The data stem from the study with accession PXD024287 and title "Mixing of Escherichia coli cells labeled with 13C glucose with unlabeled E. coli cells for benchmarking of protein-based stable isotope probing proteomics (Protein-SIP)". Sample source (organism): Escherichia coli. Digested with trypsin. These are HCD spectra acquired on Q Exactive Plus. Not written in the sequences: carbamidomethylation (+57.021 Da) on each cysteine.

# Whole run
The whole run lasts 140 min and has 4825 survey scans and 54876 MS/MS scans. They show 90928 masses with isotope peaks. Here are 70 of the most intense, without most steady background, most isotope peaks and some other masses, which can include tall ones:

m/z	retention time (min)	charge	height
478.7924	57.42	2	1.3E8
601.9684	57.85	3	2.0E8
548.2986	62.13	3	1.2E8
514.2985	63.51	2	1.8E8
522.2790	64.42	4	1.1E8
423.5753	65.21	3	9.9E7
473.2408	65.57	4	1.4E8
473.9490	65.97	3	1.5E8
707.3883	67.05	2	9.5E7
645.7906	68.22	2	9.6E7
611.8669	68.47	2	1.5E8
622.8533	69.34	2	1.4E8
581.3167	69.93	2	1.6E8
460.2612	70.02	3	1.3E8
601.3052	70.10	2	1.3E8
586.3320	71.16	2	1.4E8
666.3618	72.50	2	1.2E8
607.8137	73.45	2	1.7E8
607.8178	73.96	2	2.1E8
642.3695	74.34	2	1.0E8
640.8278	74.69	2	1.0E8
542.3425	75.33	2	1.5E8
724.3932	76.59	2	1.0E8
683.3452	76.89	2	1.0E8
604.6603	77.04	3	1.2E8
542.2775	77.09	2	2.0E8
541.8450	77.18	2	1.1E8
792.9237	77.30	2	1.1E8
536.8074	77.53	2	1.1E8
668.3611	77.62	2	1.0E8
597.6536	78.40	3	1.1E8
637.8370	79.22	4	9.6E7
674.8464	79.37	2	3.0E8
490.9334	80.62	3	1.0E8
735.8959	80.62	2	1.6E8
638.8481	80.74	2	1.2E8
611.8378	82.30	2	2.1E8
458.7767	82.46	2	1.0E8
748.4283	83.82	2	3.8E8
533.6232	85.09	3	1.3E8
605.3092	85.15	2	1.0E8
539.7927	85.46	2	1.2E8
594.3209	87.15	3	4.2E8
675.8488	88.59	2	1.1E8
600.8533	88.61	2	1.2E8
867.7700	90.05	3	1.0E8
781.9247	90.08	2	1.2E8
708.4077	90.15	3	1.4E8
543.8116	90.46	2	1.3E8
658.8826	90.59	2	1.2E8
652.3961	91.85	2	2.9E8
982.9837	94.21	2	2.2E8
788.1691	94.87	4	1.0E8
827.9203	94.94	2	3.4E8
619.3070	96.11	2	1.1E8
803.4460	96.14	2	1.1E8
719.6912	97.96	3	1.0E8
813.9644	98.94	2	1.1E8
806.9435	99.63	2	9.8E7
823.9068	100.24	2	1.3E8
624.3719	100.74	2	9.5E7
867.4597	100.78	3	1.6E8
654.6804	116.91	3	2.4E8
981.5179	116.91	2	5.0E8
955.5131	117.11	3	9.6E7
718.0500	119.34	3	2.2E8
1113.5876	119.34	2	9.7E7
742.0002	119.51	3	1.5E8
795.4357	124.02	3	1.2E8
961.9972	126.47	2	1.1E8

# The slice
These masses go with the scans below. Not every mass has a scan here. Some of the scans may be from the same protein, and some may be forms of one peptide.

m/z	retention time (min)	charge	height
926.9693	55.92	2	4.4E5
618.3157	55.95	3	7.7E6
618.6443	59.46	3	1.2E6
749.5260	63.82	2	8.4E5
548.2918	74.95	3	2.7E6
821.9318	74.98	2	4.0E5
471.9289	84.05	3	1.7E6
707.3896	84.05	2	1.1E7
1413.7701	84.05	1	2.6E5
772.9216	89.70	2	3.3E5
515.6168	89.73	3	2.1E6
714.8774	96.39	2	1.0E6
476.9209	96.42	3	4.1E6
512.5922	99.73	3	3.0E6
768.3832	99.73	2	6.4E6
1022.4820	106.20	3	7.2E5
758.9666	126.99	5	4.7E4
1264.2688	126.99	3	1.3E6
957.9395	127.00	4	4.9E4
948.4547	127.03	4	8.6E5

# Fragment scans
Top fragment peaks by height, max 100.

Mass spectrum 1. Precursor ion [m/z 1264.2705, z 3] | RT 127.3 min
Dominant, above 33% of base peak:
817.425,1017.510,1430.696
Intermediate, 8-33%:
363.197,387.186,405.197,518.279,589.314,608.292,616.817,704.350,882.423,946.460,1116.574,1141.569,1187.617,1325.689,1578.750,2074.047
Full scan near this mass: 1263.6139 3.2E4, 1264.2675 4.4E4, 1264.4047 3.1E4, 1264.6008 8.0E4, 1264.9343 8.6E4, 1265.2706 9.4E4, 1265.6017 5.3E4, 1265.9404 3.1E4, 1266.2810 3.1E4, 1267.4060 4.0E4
Proposed sequence: QGLEDVSGLLELAVEADDEETFNEAVAELDALEEK, probability 0.90
Protein: Peptide chain release factor 2 (prfB, P66024)
Interpreted peaks: 405.197 y3; 518.279 y4; 589.314 y5; 704.350 y6; 817.425 y7; 946.460 y8; 1017.510 y9; 1116.574 y10; 1187.617 y11; 1430.696 y13; 1141.569 b11; 1325.689 b13; 387.186 y3-H2O; 882.423 b9-NH3

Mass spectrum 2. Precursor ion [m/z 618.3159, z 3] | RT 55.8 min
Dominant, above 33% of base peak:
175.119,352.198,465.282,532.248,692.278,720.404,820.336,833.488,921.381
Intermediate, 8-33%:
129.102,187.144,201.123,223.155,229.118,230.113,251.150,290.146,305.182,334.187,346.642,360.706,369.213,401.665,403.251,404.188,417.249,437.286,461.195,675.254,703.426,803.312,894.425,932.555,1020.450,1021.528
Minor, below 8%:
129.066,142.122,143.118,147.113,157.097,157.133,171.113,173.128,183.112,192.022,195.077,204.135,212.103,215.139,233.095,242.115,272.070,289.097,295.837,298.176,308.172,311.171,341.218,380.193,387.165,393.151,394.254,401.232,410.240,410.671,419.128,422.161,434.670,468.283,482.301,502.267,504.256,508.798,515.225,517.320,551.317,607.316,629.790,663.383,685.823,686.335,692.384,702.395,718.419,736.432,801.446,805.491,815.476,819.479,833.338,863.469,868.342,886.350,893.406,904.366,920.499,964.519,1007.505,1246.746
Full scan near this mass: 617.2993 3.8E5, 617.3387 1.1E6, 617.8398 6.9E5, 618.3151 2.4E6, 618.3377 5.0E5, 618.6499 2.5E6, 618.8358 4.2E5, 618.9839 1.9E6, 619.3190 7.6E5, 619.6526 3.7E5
Proposed sequence: ITHIPTGIVTQCQNDR, probability 0.99
Protein: Peptide chain release factor 2 (prfB, P66024)
Interpreted peaks: 175.119 y1; 290.146 y2; 404.188 y3; 532.248 y4; 692.278 y5; 346.642 y5^2; 820.336 y6; 410.671 y6^2; 921.381 y7; 461.195 y7^2; 1020.450 y8; 215.139 b2; 352.198 b3; 465.282 b4; 663.383 b6; 720.404 b7; 360.706 b7^2; 833.488 b8; 417.249 b8^2; 932.555 b9; 387.165 y3-NH3; 515.225 y4-NH3; 675.254 y5-NH3; 803.312 y6-NH3; 401.665 y6-H2O^2; 904.366 y7-NH3; 685.823 y12-H2O^2; 334.187 b3-H2O; 702.395 b7-H2O; 815.476 b8-H2O; 187.144 a2; 437.286 a4; 805.491 a8; 143.118 GI-CO internal; 171.113 GI internal; 173.128 VT-CO internal; 183.112 VT-H2O internal; 201.123 VT internal; 212.103 TQ-H2O internal; 223.155 HI-CO internal; 230.113 TQ internal; 251.150 HI internal; 289.097 QC internal; 369.213 IPTG internal; 468.283 PTGIV internal

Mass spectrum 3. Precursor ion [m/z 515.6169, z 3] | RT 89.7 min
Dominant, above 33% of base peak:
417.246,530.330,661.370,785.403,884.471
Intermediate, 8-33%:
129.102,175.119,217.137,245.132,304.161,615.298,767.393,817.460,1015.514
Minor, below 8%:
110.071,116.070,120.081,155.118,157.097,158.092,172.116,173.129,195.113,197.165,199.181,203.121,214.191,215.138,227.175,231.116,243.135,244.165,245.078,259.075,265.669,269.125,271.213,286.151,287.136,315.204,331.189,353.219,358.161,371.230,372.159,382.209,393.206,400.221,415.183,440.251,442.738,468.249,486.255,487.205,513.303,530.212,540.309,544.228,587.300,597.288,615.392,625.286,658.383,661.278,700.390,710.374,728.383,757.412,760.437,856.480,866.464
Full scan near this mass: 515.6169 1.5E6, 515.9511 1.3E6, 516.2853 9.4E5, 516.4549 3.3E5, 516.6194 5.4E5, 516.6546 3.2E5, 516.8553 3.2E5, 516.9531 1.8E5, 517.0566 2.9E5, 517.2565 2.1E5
Proposed sequence: KLEDELGVMLLER, probability 0.99
Protein: Hydrogen peroxide-inducible genes activator (oxyR, P0ACQ6)
Interpreted peaks: 175.119 y1; 304.161 y2; 417.246 y3; 530.330 y4; 265.669 y4^2; 661.370 y5; 331.189 y5^2; 760.437 y6; 817.460 y7; 371.230 b3; 486.255 b4; 615.298 b5; 728.383 b6; 785.403 b7; 393.206 b7^2; 884.471 b8; 442.738 b8^2; 1015.514 b9; 158.092 y1-NH3; 286.151 y2-H2O; 287.136 y2-NH3; 400.221 y3-NH3; 513.303 y4-NH3; 353.219 b3-H2O; 468.249 b4-H2O; 597.288 b5-H2O; 710.374 b6-H2O; 767.393 b7-H2O; 866.464 b8-H2O; 214.191 a2; 587.300 a5; 700.390 a6; 757.412 a7; 856.480 a8; 129.102 GV-CO internal; 157.097 GV internal; 199.181 LL-CO internal; 203.121 VM-CO internal; 215.138 LE-CO internal; 217.137 ML-CO internal; 227.175 LL internal; 231.116 VM internal; 243.135 LE internal; 245.078 ED internal; 245.132 ML internal; 358.161 LED internal; 415.183 DELG internal; 487.205 LEDE internal

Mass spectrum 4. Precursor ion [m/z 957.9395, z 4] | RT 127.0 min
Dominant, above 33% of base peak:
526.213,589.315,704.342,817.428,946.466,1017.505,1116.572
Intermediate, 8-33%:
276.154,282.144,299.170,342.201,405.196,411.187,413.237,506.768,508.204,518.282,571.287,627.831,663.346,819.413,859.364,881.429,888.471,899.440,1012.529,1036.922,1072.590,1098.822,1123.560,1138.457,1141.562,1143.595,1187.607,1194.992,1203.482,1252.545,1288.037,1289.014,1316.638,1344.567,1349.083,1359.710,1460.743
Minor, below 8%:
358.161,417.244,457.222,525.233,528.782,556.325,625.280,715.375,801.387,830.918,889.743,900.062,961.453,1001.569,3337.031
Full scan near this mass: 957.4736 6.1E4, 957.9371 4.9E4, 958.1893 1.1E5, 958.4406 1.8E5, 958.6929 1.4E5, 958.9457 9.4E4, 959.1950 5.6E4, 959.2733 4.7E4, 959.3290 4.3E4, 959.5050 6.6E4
Compared with scan 1, this peptide measures about 37.94 Da heavier. The peaks in common include that scan's y4, y5, y6, y7, y8, y9, y10 and y11.
Proposed sequence: QGLEDVSGLLELAVEADDEETFNEAVAELDALEEK and a calcium ion in place of two protons (+37.947 Da), position not fixed by the fragments, probability 0.90
Protein: Peptide chain release factor 2 (prfB, P66024)
Interpreted peaks: 276.154 y2; 405.196 y3; 518.282 y4; 589.315 y5; 704.342 y6; 817.428 y7; 946.466 y8; 1017.505 y9; 1116.572 y10; 1187.607 y11; 1316.638 y12; 1138.457 y20^2; 1288.037 y23^2; 1344.567 y24^2; 299.170 b3; 899.440 b9; 1012.529 b10; 1141.562 b11; 282.144 b3-NH3; 411.187 b4-NH3; 525.233 b5-H2O; 526.213 b5-NH3; 625.280 b6-NH3; 881.429 b9-H2O; 1123.560 b11-H2O; 358.161 LED internal; 413.237 GLLE internal

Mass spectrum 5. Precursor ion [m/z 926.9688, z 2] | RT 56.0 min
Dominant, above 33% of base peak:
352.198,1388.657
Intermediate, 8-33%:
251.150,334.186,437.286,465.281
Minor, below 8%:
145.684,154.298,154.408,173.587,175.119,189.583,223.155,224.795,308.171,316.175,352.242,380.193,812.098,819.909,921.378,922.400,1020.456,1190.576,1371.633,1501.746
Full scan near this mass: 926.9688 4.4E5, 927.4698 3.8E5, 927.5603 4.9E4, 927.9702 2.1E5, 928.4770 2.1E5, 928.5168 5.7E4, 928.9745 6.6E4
The same neutral mass as scan 2, in a different charge state and at about the same time. Recurring here: that scan's b3, b4, y1, y7 and y8.
Proposed sequence: ITHIPTGIVTQCQNDR, probability 0.90
Protein: Peptide chain release factor 2 (prfB, P66024)
Interpreted peaks: 175.119 y1; 921.378 y7; 1020.456 y8; 1190.576 y10; 1388.657 y12; 1501.746 y13; 819.909 y14^2; 352.198 b3; 465.281 b4; 1371.633 y12-NH3; 334.186 b3-H2O; 437.286 a4; 223.155 HI-CO internal; 251.150 HI internal

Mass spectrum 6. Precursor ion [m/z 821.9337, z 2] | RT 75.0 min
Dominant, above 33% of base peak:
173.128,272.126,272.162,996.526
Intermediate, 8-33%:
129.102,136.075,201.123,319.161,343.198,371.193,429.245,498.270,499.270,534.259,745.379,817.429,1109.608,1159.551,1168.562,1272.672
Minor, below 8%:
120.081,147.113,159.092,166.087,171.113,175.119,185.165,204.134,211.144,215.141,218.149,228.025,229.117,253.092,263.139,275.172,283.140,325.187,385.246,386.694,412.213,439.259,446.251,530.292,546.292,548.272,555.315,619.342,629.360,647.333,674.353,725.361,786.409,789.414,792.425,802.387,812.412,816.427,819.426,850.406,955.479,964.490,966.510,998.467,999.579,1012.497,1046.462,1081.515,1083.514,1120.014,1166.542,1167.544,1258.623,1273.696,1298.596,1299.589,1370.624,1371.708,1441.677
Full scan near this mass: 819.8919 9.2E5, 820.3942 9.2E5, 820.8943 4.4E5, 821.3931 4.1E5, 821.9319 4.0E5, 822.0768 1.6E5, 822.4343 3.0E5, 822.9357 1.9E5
Proposed sequence: DGVVYLPCIKPEPR, probability 0.99
Protein: Hydrogen peroxide-inducible genes activator (oxyR, P0ACQ6)
Interpreted peaks: 175.119 y1; 498.270 y4; 996.526 y8; 1109.608 y9; 555.315 y9^2; 1272.672 y10; 272.126 b3; 371.193 b4; 534.259 b5; 647.333 b6; 1371.708 b12; 619.342 a6; 499.270 PCIK internal; 725.361 PCIKPE internal; 136.075 immonium Y
Probably co-isolated: VKDQNYYSVAVNAGYYVTPNAK (3+, m/z 822.08): 147.113 y1; 218.149 y2; 343.198 b3; 429.245 y4; 530.292 y5; 629.360 y6; 792.425 y7; 1168.562 b10

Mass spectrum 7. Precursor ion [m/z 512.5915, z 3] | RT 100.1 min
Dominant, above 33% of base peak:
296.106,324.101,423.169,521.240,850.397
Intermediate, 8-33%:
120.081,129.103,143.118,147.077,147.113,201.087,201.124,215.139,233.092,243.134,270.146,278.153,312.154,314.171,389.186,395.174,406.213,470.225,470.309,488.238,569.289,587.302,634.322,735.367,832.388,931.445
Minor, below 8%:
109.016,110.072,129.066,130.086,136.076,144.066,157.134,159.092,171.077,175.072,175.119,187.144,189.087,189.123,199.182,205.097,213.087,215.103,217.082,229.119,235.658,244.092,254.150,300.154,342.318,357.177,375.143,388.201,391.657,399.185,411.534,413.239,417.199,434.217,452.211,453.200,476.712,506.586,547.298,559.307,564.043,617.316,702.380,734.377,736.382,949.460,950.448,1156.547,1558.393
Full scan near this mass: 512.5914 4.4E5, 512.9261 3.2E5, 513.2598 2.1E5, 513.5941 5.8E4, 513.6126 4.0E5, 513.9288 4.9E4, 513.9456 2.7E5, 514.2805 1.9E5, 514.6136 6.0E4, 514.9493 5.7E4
Proposed sequence: SSLEAVVDTLDQMK, probability 0.99
Protein: Peptide chain release factor 2 (prfB, P66024)
Interpreted peaks: 147.113 y1; 278.153 y2; 406.213 y3; 521.240 y4; 634.322 y5; 735.367 y6; 850.397 y7; 949.460 y8; 175.072 b2; 417.199 b4; 488.238 b5; 587.302 b6; 129.103 y1-H2O; 130.086 y1-NH3; 388.201 y3-H2O; 389.186 y3-NH3; 832.388 y7-H2O; 931.445 y8-H2O; 270.146 b3-H2O; 399.185 b4-H2O; 470.225 b5-H2O; 569.289 b6-H2O; 147.077 a2; 559.307 a6; 506.586 precursor-H2O^3; 300.154 EAV internal; 314.171 LEA internal; 357.177 LDQ internal; 413.239 LEAV internal

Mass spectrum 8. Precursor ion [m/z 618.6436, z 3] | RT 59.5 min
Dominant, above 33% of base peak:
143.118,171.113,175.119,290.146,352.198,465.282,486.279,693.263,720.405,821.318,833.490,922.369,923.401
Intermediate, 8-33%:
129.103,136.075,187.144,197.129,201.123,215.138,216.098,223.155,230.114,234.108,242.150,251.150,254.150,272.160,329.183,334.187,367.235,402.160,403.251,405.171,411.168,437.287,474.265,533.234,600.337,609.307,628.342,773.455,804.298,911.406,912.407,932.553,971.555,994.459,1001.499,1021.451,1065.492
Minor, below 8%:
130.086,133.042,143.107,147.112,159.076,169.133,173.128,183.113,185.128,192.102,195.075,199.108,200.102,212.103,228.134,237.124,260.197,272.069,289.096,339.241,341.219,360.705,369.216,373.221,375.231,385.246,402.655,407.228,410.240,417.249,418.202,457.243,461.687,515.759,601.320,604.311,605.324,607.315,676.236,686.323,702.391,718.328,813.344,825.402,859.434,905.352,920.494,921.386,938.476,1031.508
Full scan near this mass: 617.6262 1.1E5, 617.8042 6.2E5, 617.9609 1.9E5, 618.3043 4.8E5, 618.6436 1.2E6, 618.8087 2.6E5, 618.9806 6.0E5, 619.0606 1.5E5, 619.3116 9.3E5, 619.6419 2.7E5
Relative to scan 2, this peptide measures about 0.98 Da heavier. Recurring here: scan 2's b4, b7, b7^2, b8, b8^2, b9, y1 and y2. Shifted by that mass, divided by the ion's charge: scan 2's y3 to 405.171, y4 to 533.234, y5 to 693.263, y6 to 821.318, y6^2 to 411.168.
Proposed sequence: ITHIPTGIVTQCQN[+0.9840]DR, probability 0.99
Protein: Peptide chain release factor 2 (prfB, P66024)
Interpreted peaks: 175.119 y1; 290.146 y2; 405.171 y3; 533.234 y4; 693.263 y5; 821.318 y6; 411.168 y6^2; 922.369 y7; 461.687 y7^2; 1021.451 y8; 215.138 b2; 352.198 b3; 465.282 b4; 720.405 b7; 360.705 b7^2; 833.490 b8; 417.249 b8^2; 932.553 b9; 676.236 y5-NH3; 804.298 y6-NH3; 402.160 y6-H2O^2; 402.655 y6-NH3^2; 905.352 y7-NH3; 686.323 y12-H2O^2; 197.129 b2-H2O; 334.187 b3-H2O; 702.391 b7-H2O; 187.144 a2; 437.287 a4; 143.118 GI-CO internal; 159.076 TG internal; 171.113 GI internal; 173.128 VT-CO internal; 183.113 VT-H2O internal; 199.108 PT internal; 201.123 VT internal; 212.103 TQ-H2O internal; 223.155 HI-CO internal; 230.114 TQ internal; 251.150 HI internal; 254.150 TGI-H2O internal; 272.160 TGI internal; 289.096 QC internal; 329.183 VTQ internal; 369.216 IPTG internal; 133.042 immonium C(cam)

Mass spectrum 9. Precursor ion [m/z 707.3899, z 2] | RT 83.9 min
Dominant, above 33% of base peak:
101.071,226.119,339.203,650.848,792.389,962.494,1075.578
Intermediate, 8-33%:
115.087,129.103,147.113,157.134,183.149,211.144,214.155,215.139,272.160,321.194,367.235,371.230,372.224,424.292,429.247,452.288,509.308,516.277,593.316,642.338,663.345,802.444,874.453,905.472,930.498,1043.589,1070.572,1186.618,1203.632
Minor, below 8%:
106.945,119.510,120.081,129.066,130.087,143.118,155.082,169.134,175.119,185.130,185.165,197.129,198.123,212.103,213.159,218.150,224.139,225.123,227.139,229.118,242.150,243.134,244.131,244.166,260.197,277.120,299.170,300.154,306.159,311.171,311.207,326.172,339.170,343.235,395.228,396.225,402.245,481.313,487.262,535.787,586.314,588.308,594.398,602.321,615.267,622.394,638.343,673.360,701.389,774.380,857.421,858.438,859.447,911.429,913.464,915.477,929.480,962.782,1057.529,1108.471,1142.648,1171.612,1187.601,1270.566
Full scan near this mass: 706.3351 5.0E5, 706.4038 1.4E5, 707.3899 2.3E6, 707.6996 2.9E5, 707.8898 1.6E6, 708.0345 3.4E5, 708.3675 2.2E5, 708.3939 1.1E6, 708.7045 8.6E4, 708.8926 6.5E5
Proposed sequence: LPQLGIEFSGPGAK, probability 0.99
Protein: Stringent starvation protein A (sspA, P0ACA5)
Interpreted peaks: 147.113 y1; 218.150 y2; 372.224 y4; 429.247 y5; 516.277 y6; 663.345 y7; 792.389 y8; 905.472 y9; 962.494 y10; 1075.578 y11; 1203.632 y12; 602.321 y12^2; 650.848 y13^2; 211.144 b2; 339.203 b3; 452.288 b4; 509.308 b5; 622.394 b6; 129.103 y1-H2O; 130.087 y1-NH3; 774.380 y8-H2O; 1186.618 y12-NH3; 593.316 y12-H2O^2; 642.338 y13-NH3^2; 321.194 b3-H2O; 183.149 a2; 311.207 a3; 424.292 a4; 481.313 a5; 594.398 a6; 129.066 GA internal; 155.082 GP internal; 198.123 PQ-CO internal; 212.103 GPG internal; 214.155 QL-CO internal; 215.139 IE-CO internal; 225.123 IE-H2O internal; 226.119 PQ internal; 242.150 QL internal; 243.134 IE internal; 277.120 EF internal; 299.170 QLG internal; 300.154 GIE internal; 396.225 PQLG internal; 101.071 immonium Q; 120.081 immonium F

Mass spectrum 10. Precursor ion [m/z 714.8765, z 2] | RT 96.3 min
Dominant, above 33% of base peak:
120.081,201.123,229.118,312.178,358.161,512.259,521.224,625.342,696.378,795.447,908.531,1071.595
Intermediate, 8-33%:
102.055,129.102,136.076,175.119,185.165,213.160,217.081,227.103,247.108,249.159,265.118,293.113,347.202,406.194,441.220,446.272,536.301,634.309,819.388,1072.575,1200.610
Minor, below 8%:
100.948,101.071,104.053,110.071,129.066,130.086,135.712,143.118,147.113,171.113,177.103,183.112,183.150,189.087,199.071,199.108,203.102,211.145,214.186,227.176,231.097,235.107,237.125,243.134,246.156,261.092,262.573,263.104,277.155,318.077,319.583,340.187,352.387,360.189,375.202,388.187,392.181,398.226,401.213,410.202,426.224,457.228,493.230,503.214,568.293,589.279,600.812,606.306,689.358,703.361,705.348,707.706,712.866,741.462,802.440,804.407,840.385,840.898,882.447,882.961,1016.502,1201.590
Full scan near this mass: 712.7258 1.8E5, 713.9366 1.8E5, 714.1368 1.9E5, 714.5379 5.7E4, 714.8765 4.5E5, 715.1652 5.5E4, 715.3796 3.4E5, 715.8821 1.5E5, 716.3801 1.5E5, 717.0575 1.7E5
Proposed sequence: DLEYLVALAEHR, probability 0.99
Protein: Hydrogen peroxide-inducible genes activator (oxyR, P0ACQ6)
Interpreted peaks: 175.119 y1; 312.178 y2; 441.220 y3; 512.259 y4; 625.342 y5; 696.378 y6; 795.447 y7; 398.226 y7^2; 908.531 y8; 1071.595 y9; 536.301 y9^2; 229.118 b2; 358.161 b3; 521.224 b4; 634.309 b5; 804.407 b7; 503.214 b4-H2O; 201.123 a2; 493.230 a4; 143.118 VA-CO internal; 171.113 VA internal; 185.165 LV-CO internal; 213.160 LV internal; 243.134 LE internal; 249.159 YL-CO internal; 265.118 EY-CO internal; 277.155 YL internal; 293.113 EY internal; 388.187 LEY-H2O internal; 406.194 LEY internal; 102.055 immonium E; 110.071 immonium H; 136.076 immonium Y

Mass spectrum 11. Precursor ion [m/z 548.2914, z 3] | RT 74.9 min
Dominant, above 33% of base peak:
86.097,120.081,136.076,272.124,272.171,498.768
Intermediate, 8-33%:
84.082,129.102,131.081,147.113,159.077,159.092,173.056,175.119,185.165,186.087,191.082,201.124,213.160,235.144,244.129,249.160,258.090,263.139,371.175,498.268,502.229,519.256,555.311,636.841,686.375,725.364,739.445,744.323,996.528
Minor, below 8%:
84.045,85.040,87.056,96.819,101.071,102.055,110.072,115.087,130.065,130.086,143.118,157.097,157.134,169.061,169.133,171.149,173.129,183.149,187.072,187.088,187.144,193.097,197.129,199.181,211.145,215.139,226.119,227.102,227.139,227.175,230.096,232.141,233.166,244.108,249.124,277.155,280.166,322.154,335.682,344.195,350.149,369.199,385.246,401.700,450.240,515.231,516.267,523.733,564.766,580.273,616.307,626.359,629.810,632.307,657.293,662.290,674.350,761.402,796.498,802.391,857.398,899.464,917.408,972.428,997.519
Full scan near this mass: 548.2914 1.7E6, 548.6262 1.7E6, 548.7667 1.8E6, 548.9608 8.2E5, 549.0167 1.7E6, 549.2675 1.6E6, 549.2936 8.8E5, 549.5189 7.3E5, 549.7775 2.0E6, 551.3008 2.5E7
The same neutral mass as scan 6, at another charge and at about the same time. The peaks in common include scan 6's b3, y1, y4, y8 and y9^2.
Proposed sequence: DGVVYLPCIKPEPR, probability 0.99
Protein: Hydrogen peroxide-inducible genes activator (oxyR, P0ACQ6)
Interpreted peaks: 175.119 y1; 272.171 y2; 498.268 y4; 626.359 y5; 739.445 y6; 450.240 y7^2; 996.528 y8; 498.768 y8^2; 555.311 y9^2; 636.841 y10^2; 686.375 y11^2; 173.056 b2; 272.124 b3; 244.129 a3; 129.102 GV-CO internal; 157.097 GV internal; 183.149 LP-CO internal; 211.145 LP internal; 227.102 PE internal; 230.096 PC-CO internal; 235.144 VY-CO internal; 249.160 YL-CO internal; 258.090 PC internal; 263.139 VY internal; 277.155 YL internal; 371.175 LPC internal; 725.364 PCIKPE internal; 84.045 immonium E-H2O; 84.082 immonium K-NH3; 86.097 immonium L/I; 102.055 immonium E; 136.076 immonium Y
Probably co-isolated: KFENPVYWGVDLSSEHER (4+, m/z 548.77): 519.256 b4; 616.307 b5; 657.293 y5; 744.323 y6

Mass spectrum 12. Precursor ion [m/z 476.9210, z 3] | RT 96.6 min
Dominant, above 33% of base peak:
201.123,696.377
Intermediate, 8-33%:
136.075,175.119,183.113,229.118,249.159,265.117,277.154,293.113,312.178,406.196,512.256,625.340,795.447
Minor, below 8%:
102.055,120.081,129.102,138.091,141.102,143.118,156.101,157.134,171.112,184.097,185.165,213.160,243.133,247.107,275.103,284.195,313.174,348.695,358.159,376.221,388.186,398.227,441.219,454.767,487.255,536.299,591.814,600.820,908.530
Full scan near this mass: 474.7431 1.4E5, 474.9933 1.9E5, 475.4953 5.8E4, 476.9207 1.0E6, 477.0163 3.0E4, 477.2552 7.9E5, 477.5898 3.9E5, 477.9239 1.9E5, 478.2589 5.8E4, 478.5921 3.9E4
The same neutral mass as scan 10, in a different charge state and at about the same time. The peaks in common include scan 10's y3, y4, y5, y6, y7, y7^2, y8 and y9^2.
Proposed sequence: DLEYLVALAEHR, probability 0.99
Protein: Hydrogen peroxide-inducible genes activator (oxyR, P0ACQ6)
Interpreted peaks: 175.119 y1; 312.178 y2; 441.219 y3; 512.256 y4; 625.340 y5; 313.174 y5^2; 696.377 y6; 348.695 y6^2; 795.447 y7; 398.227 y7^2; 908.530 y8; 454.767 y8^2; 536.299 y9^2; 600.820 y10^2; 229.118 b2; 358.159 b3; 591.814 y10-H2O^2; 201.123 a2; 143.118 VA-CO internal; 171.112 VA internal; 185.165 LV-CO internal; 213.160 LV internal; 243.133 LE internal; 249.159 YL-CO internal; 265.117 EY-CO internal; 275.103 EY-H2O internal; 277.154 YL internal; 284.195 LVA internal; 293.113 EY internal; 376.221 YLV internal; 388.186 LEY-H2O internal; 406.196 LEY internal; 102.055 immonium E; 136.075 immonium Y

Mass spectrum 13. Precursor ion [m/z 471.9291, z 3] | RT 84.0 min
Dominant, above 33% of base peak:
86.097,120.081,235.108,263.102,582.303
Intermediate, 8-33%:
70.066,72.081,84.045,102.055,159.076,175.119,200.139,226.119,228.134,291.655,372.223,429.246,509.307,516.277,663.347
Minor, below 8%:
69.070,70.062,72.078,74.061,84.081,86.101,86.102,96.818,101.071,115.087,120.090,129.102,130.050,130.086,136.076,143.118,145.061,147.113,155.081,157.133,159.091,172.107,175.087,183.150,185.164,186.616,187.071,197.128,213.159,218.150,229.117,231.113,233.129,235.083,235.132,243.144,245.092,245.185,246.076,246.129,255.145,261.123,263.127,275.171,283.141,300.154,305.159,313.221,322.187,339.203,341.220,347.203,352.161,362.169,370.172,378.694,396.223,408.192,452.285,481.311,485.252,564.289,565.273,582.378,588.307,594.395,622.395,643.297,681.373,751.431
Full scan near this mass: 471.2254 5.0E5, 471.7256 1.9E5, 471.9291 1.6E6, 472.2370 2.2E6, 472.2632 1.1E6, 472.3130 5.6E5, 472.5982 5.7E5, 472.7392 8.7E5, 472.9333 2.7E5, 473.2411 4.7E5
The same neutral mass as scan 9, at another charge and at about the same time. The peaks in common include scan 9's b5, b6, y1, y2, y4, y5, y6 and y7.
Proposed sequence: LPQLGIEFSGPGAK, probability 0.99
Protein: Stringent starvation protein A (sspA, P0ACA5)
Interpreted peaks: 147.113 y1; 74.061 y1^2; 218.150 y2; 275.171 y3; 372.223 y4; 186.616 y4^2; 429.246 y5; 516.277 y6; 663.347 y7; 339.203 b3; 452.285 b4; 509.307 b5; 622.395 b6; 751.431 b7; 129.102 y1-H2O; 130.086 y1-NH3; 200.139 y2-H2O; 183.150 a2; 481.311 a5; 594.395 a6; 226.119 PGA internal; 283.141 GPGA internal; 300.154 GIE internal; 396.223 PQLG internal; 70.066 immonium P; 84.045 immonium E-H2O; 84.081 immonium K-NH3; 86.097 immonium L/I; 101.071 immonium Q; 102.055 immonium E; 120.081 immonium F
Probably co-isolated: DFVPYFR (2+, m/z 472.24): 175.119 y1; 263.102 b2; 322.187 y2; 362.169 b3; 485.252 y3; 582.303 y4; 681.373 y5

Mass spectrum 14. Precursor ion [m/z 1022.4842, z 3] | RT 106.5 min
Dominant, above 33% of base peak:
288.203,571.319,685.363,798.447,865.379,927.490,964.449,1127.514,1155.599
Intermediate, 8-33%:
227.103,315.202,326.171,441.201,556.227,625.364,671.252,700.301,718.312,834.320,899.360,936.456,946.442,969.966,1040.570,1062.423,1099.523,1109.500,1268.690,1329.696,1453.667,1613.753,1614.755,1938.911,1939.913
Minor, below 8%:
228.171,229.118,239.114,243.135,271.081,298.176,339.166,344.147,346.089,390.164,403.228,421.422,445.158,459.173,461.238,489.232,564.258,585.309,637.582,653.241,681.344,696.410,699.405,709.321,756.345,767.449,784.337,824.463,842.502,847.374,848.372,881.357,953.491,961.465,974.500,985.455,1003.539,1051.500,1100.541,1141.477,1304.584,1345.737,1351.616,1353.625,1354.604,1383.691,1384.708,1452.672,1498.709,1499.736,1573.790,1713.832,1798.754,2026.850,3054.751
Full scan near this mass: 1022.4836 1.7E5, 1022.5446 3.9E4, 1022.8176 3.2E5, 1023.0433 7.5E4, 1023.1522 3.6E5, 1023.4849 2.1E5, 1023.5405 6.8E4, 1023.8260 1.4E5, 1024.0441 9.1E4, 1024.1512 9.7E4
Proposed sequence: HTSFSSAFVYPEVDDDIDIEINPADLR, probability 0.99
Protein: Peptide chain release factor 2 (prfB, P66024)
Interpreted peaks: 288.203 y2; 403.228 y3; 571.319 y5; 685.363 y6; 798.447 y7; 927.490 y8; 1040.570 y9; 1155.599 y10; 1268.690 y11; 1383.691 y12; 1613.753 y14; 1938.911 y17; 969.966 y17^2; 1051.500 y18^2; 239.114 b2; 718.312 b7; 865.379 b8; 964.449 b9; 1127.514 b10; 564.258 b10^2; 1353.625 b12; 1452.672 b13; 961.465 y17-NH3^2; 700.301 b7-H2O; 847.374 b8-H2O; 946.442 b9-H2O; 1109.500 b10-H2O; 936.456 a9; 1099.523 a10; 227.103 PE internal; 229.118 EV internal; 243.135 IE internal; 326.171 PEV internal; 344.147 EVD internal; 346.089 DDD internal; 390.164 YPE internal; 441.201 PEVD internal; 445.158 VDDD internal; 459.173 EVDD internal; 489.232 VYPE internal; 556.227 PEVDD internal; 671.252 PEVDDD internal; 1453.667 b13 M+1; 1614.755 y14 M+1; 1939.913 y17 M+1

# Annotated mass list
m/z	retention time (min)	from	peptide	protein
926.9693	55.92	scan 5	ITHIPTGIVTQCQNDR	prfB
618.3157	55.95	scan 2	ITHIPTGIVTQCQNDR	prfB
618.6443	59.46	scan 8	ITHIPTGIVTQCQN[+0.9840]DR	prfB
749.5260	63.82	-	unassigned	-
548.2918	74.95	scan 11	DGVVYLPCIKPEPR	oxyR
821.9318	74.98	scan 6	DGVVYLPCIKPEPR	oxyR
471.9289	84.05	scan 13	LPQLGIEFSGPGAK	sspA
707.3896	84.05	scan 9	LPQLGIEFSGPGAK	sspA
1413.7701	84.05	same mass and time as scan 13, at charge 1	LPQLGIEFSGPGAK	sspA
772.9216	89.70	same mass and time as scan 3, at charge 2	KLEDELGVMLLER	oxyR
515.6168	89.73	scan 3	KLEDELGVMLLER	oxyR
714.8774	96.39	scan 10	DLEYLVALAEHR	oxyR
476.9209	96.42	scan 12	DLEYLVALAEHR	oxyR
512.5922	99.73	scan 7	SSLEAVVDTLDQMK	prfB
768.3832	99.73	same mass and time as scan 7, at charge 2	SSLEAVVDTLDQMK	prfB
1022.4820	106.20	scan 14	HTSFSSAFVYPEVDDDIDIEINPADLR	prfB
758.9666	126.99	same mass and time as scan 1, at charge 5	QGLEDVSGLLELAVEADDEETFNEAVAELDALEEK	prfB
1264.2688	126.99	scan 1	QGLEDVSGLLELAVEADDEETFNEAVAELDALEEK	prfB
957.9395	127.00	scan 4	QGLEDVSGLLELAVEADDEETFNEAVAELDALEEK plus a calcium ion in place of two protons (+37.947 Da), site not determined	prfB
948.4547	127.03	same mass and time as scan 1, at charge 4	QGLEDVSGLLELAVEADDEETFNEAVAELDALEEK	prfB

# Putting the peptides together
- Scans 1, 2, 4, 5, 7, 8 and 14: 4 peptides of Peptide chain release factor 2 (prfB, P66024). These scans cover residues 61-109, 214-240 and 263-278 of its 365 residues.
- Scans 3, 6, 10, 11 and 12: 3 peptides of Hydrogen peroxide-inducible genes activator (oxyR, P0ACQ6). These scans cover residues 5-16, 38-50 and 252-265 of its 305 residues.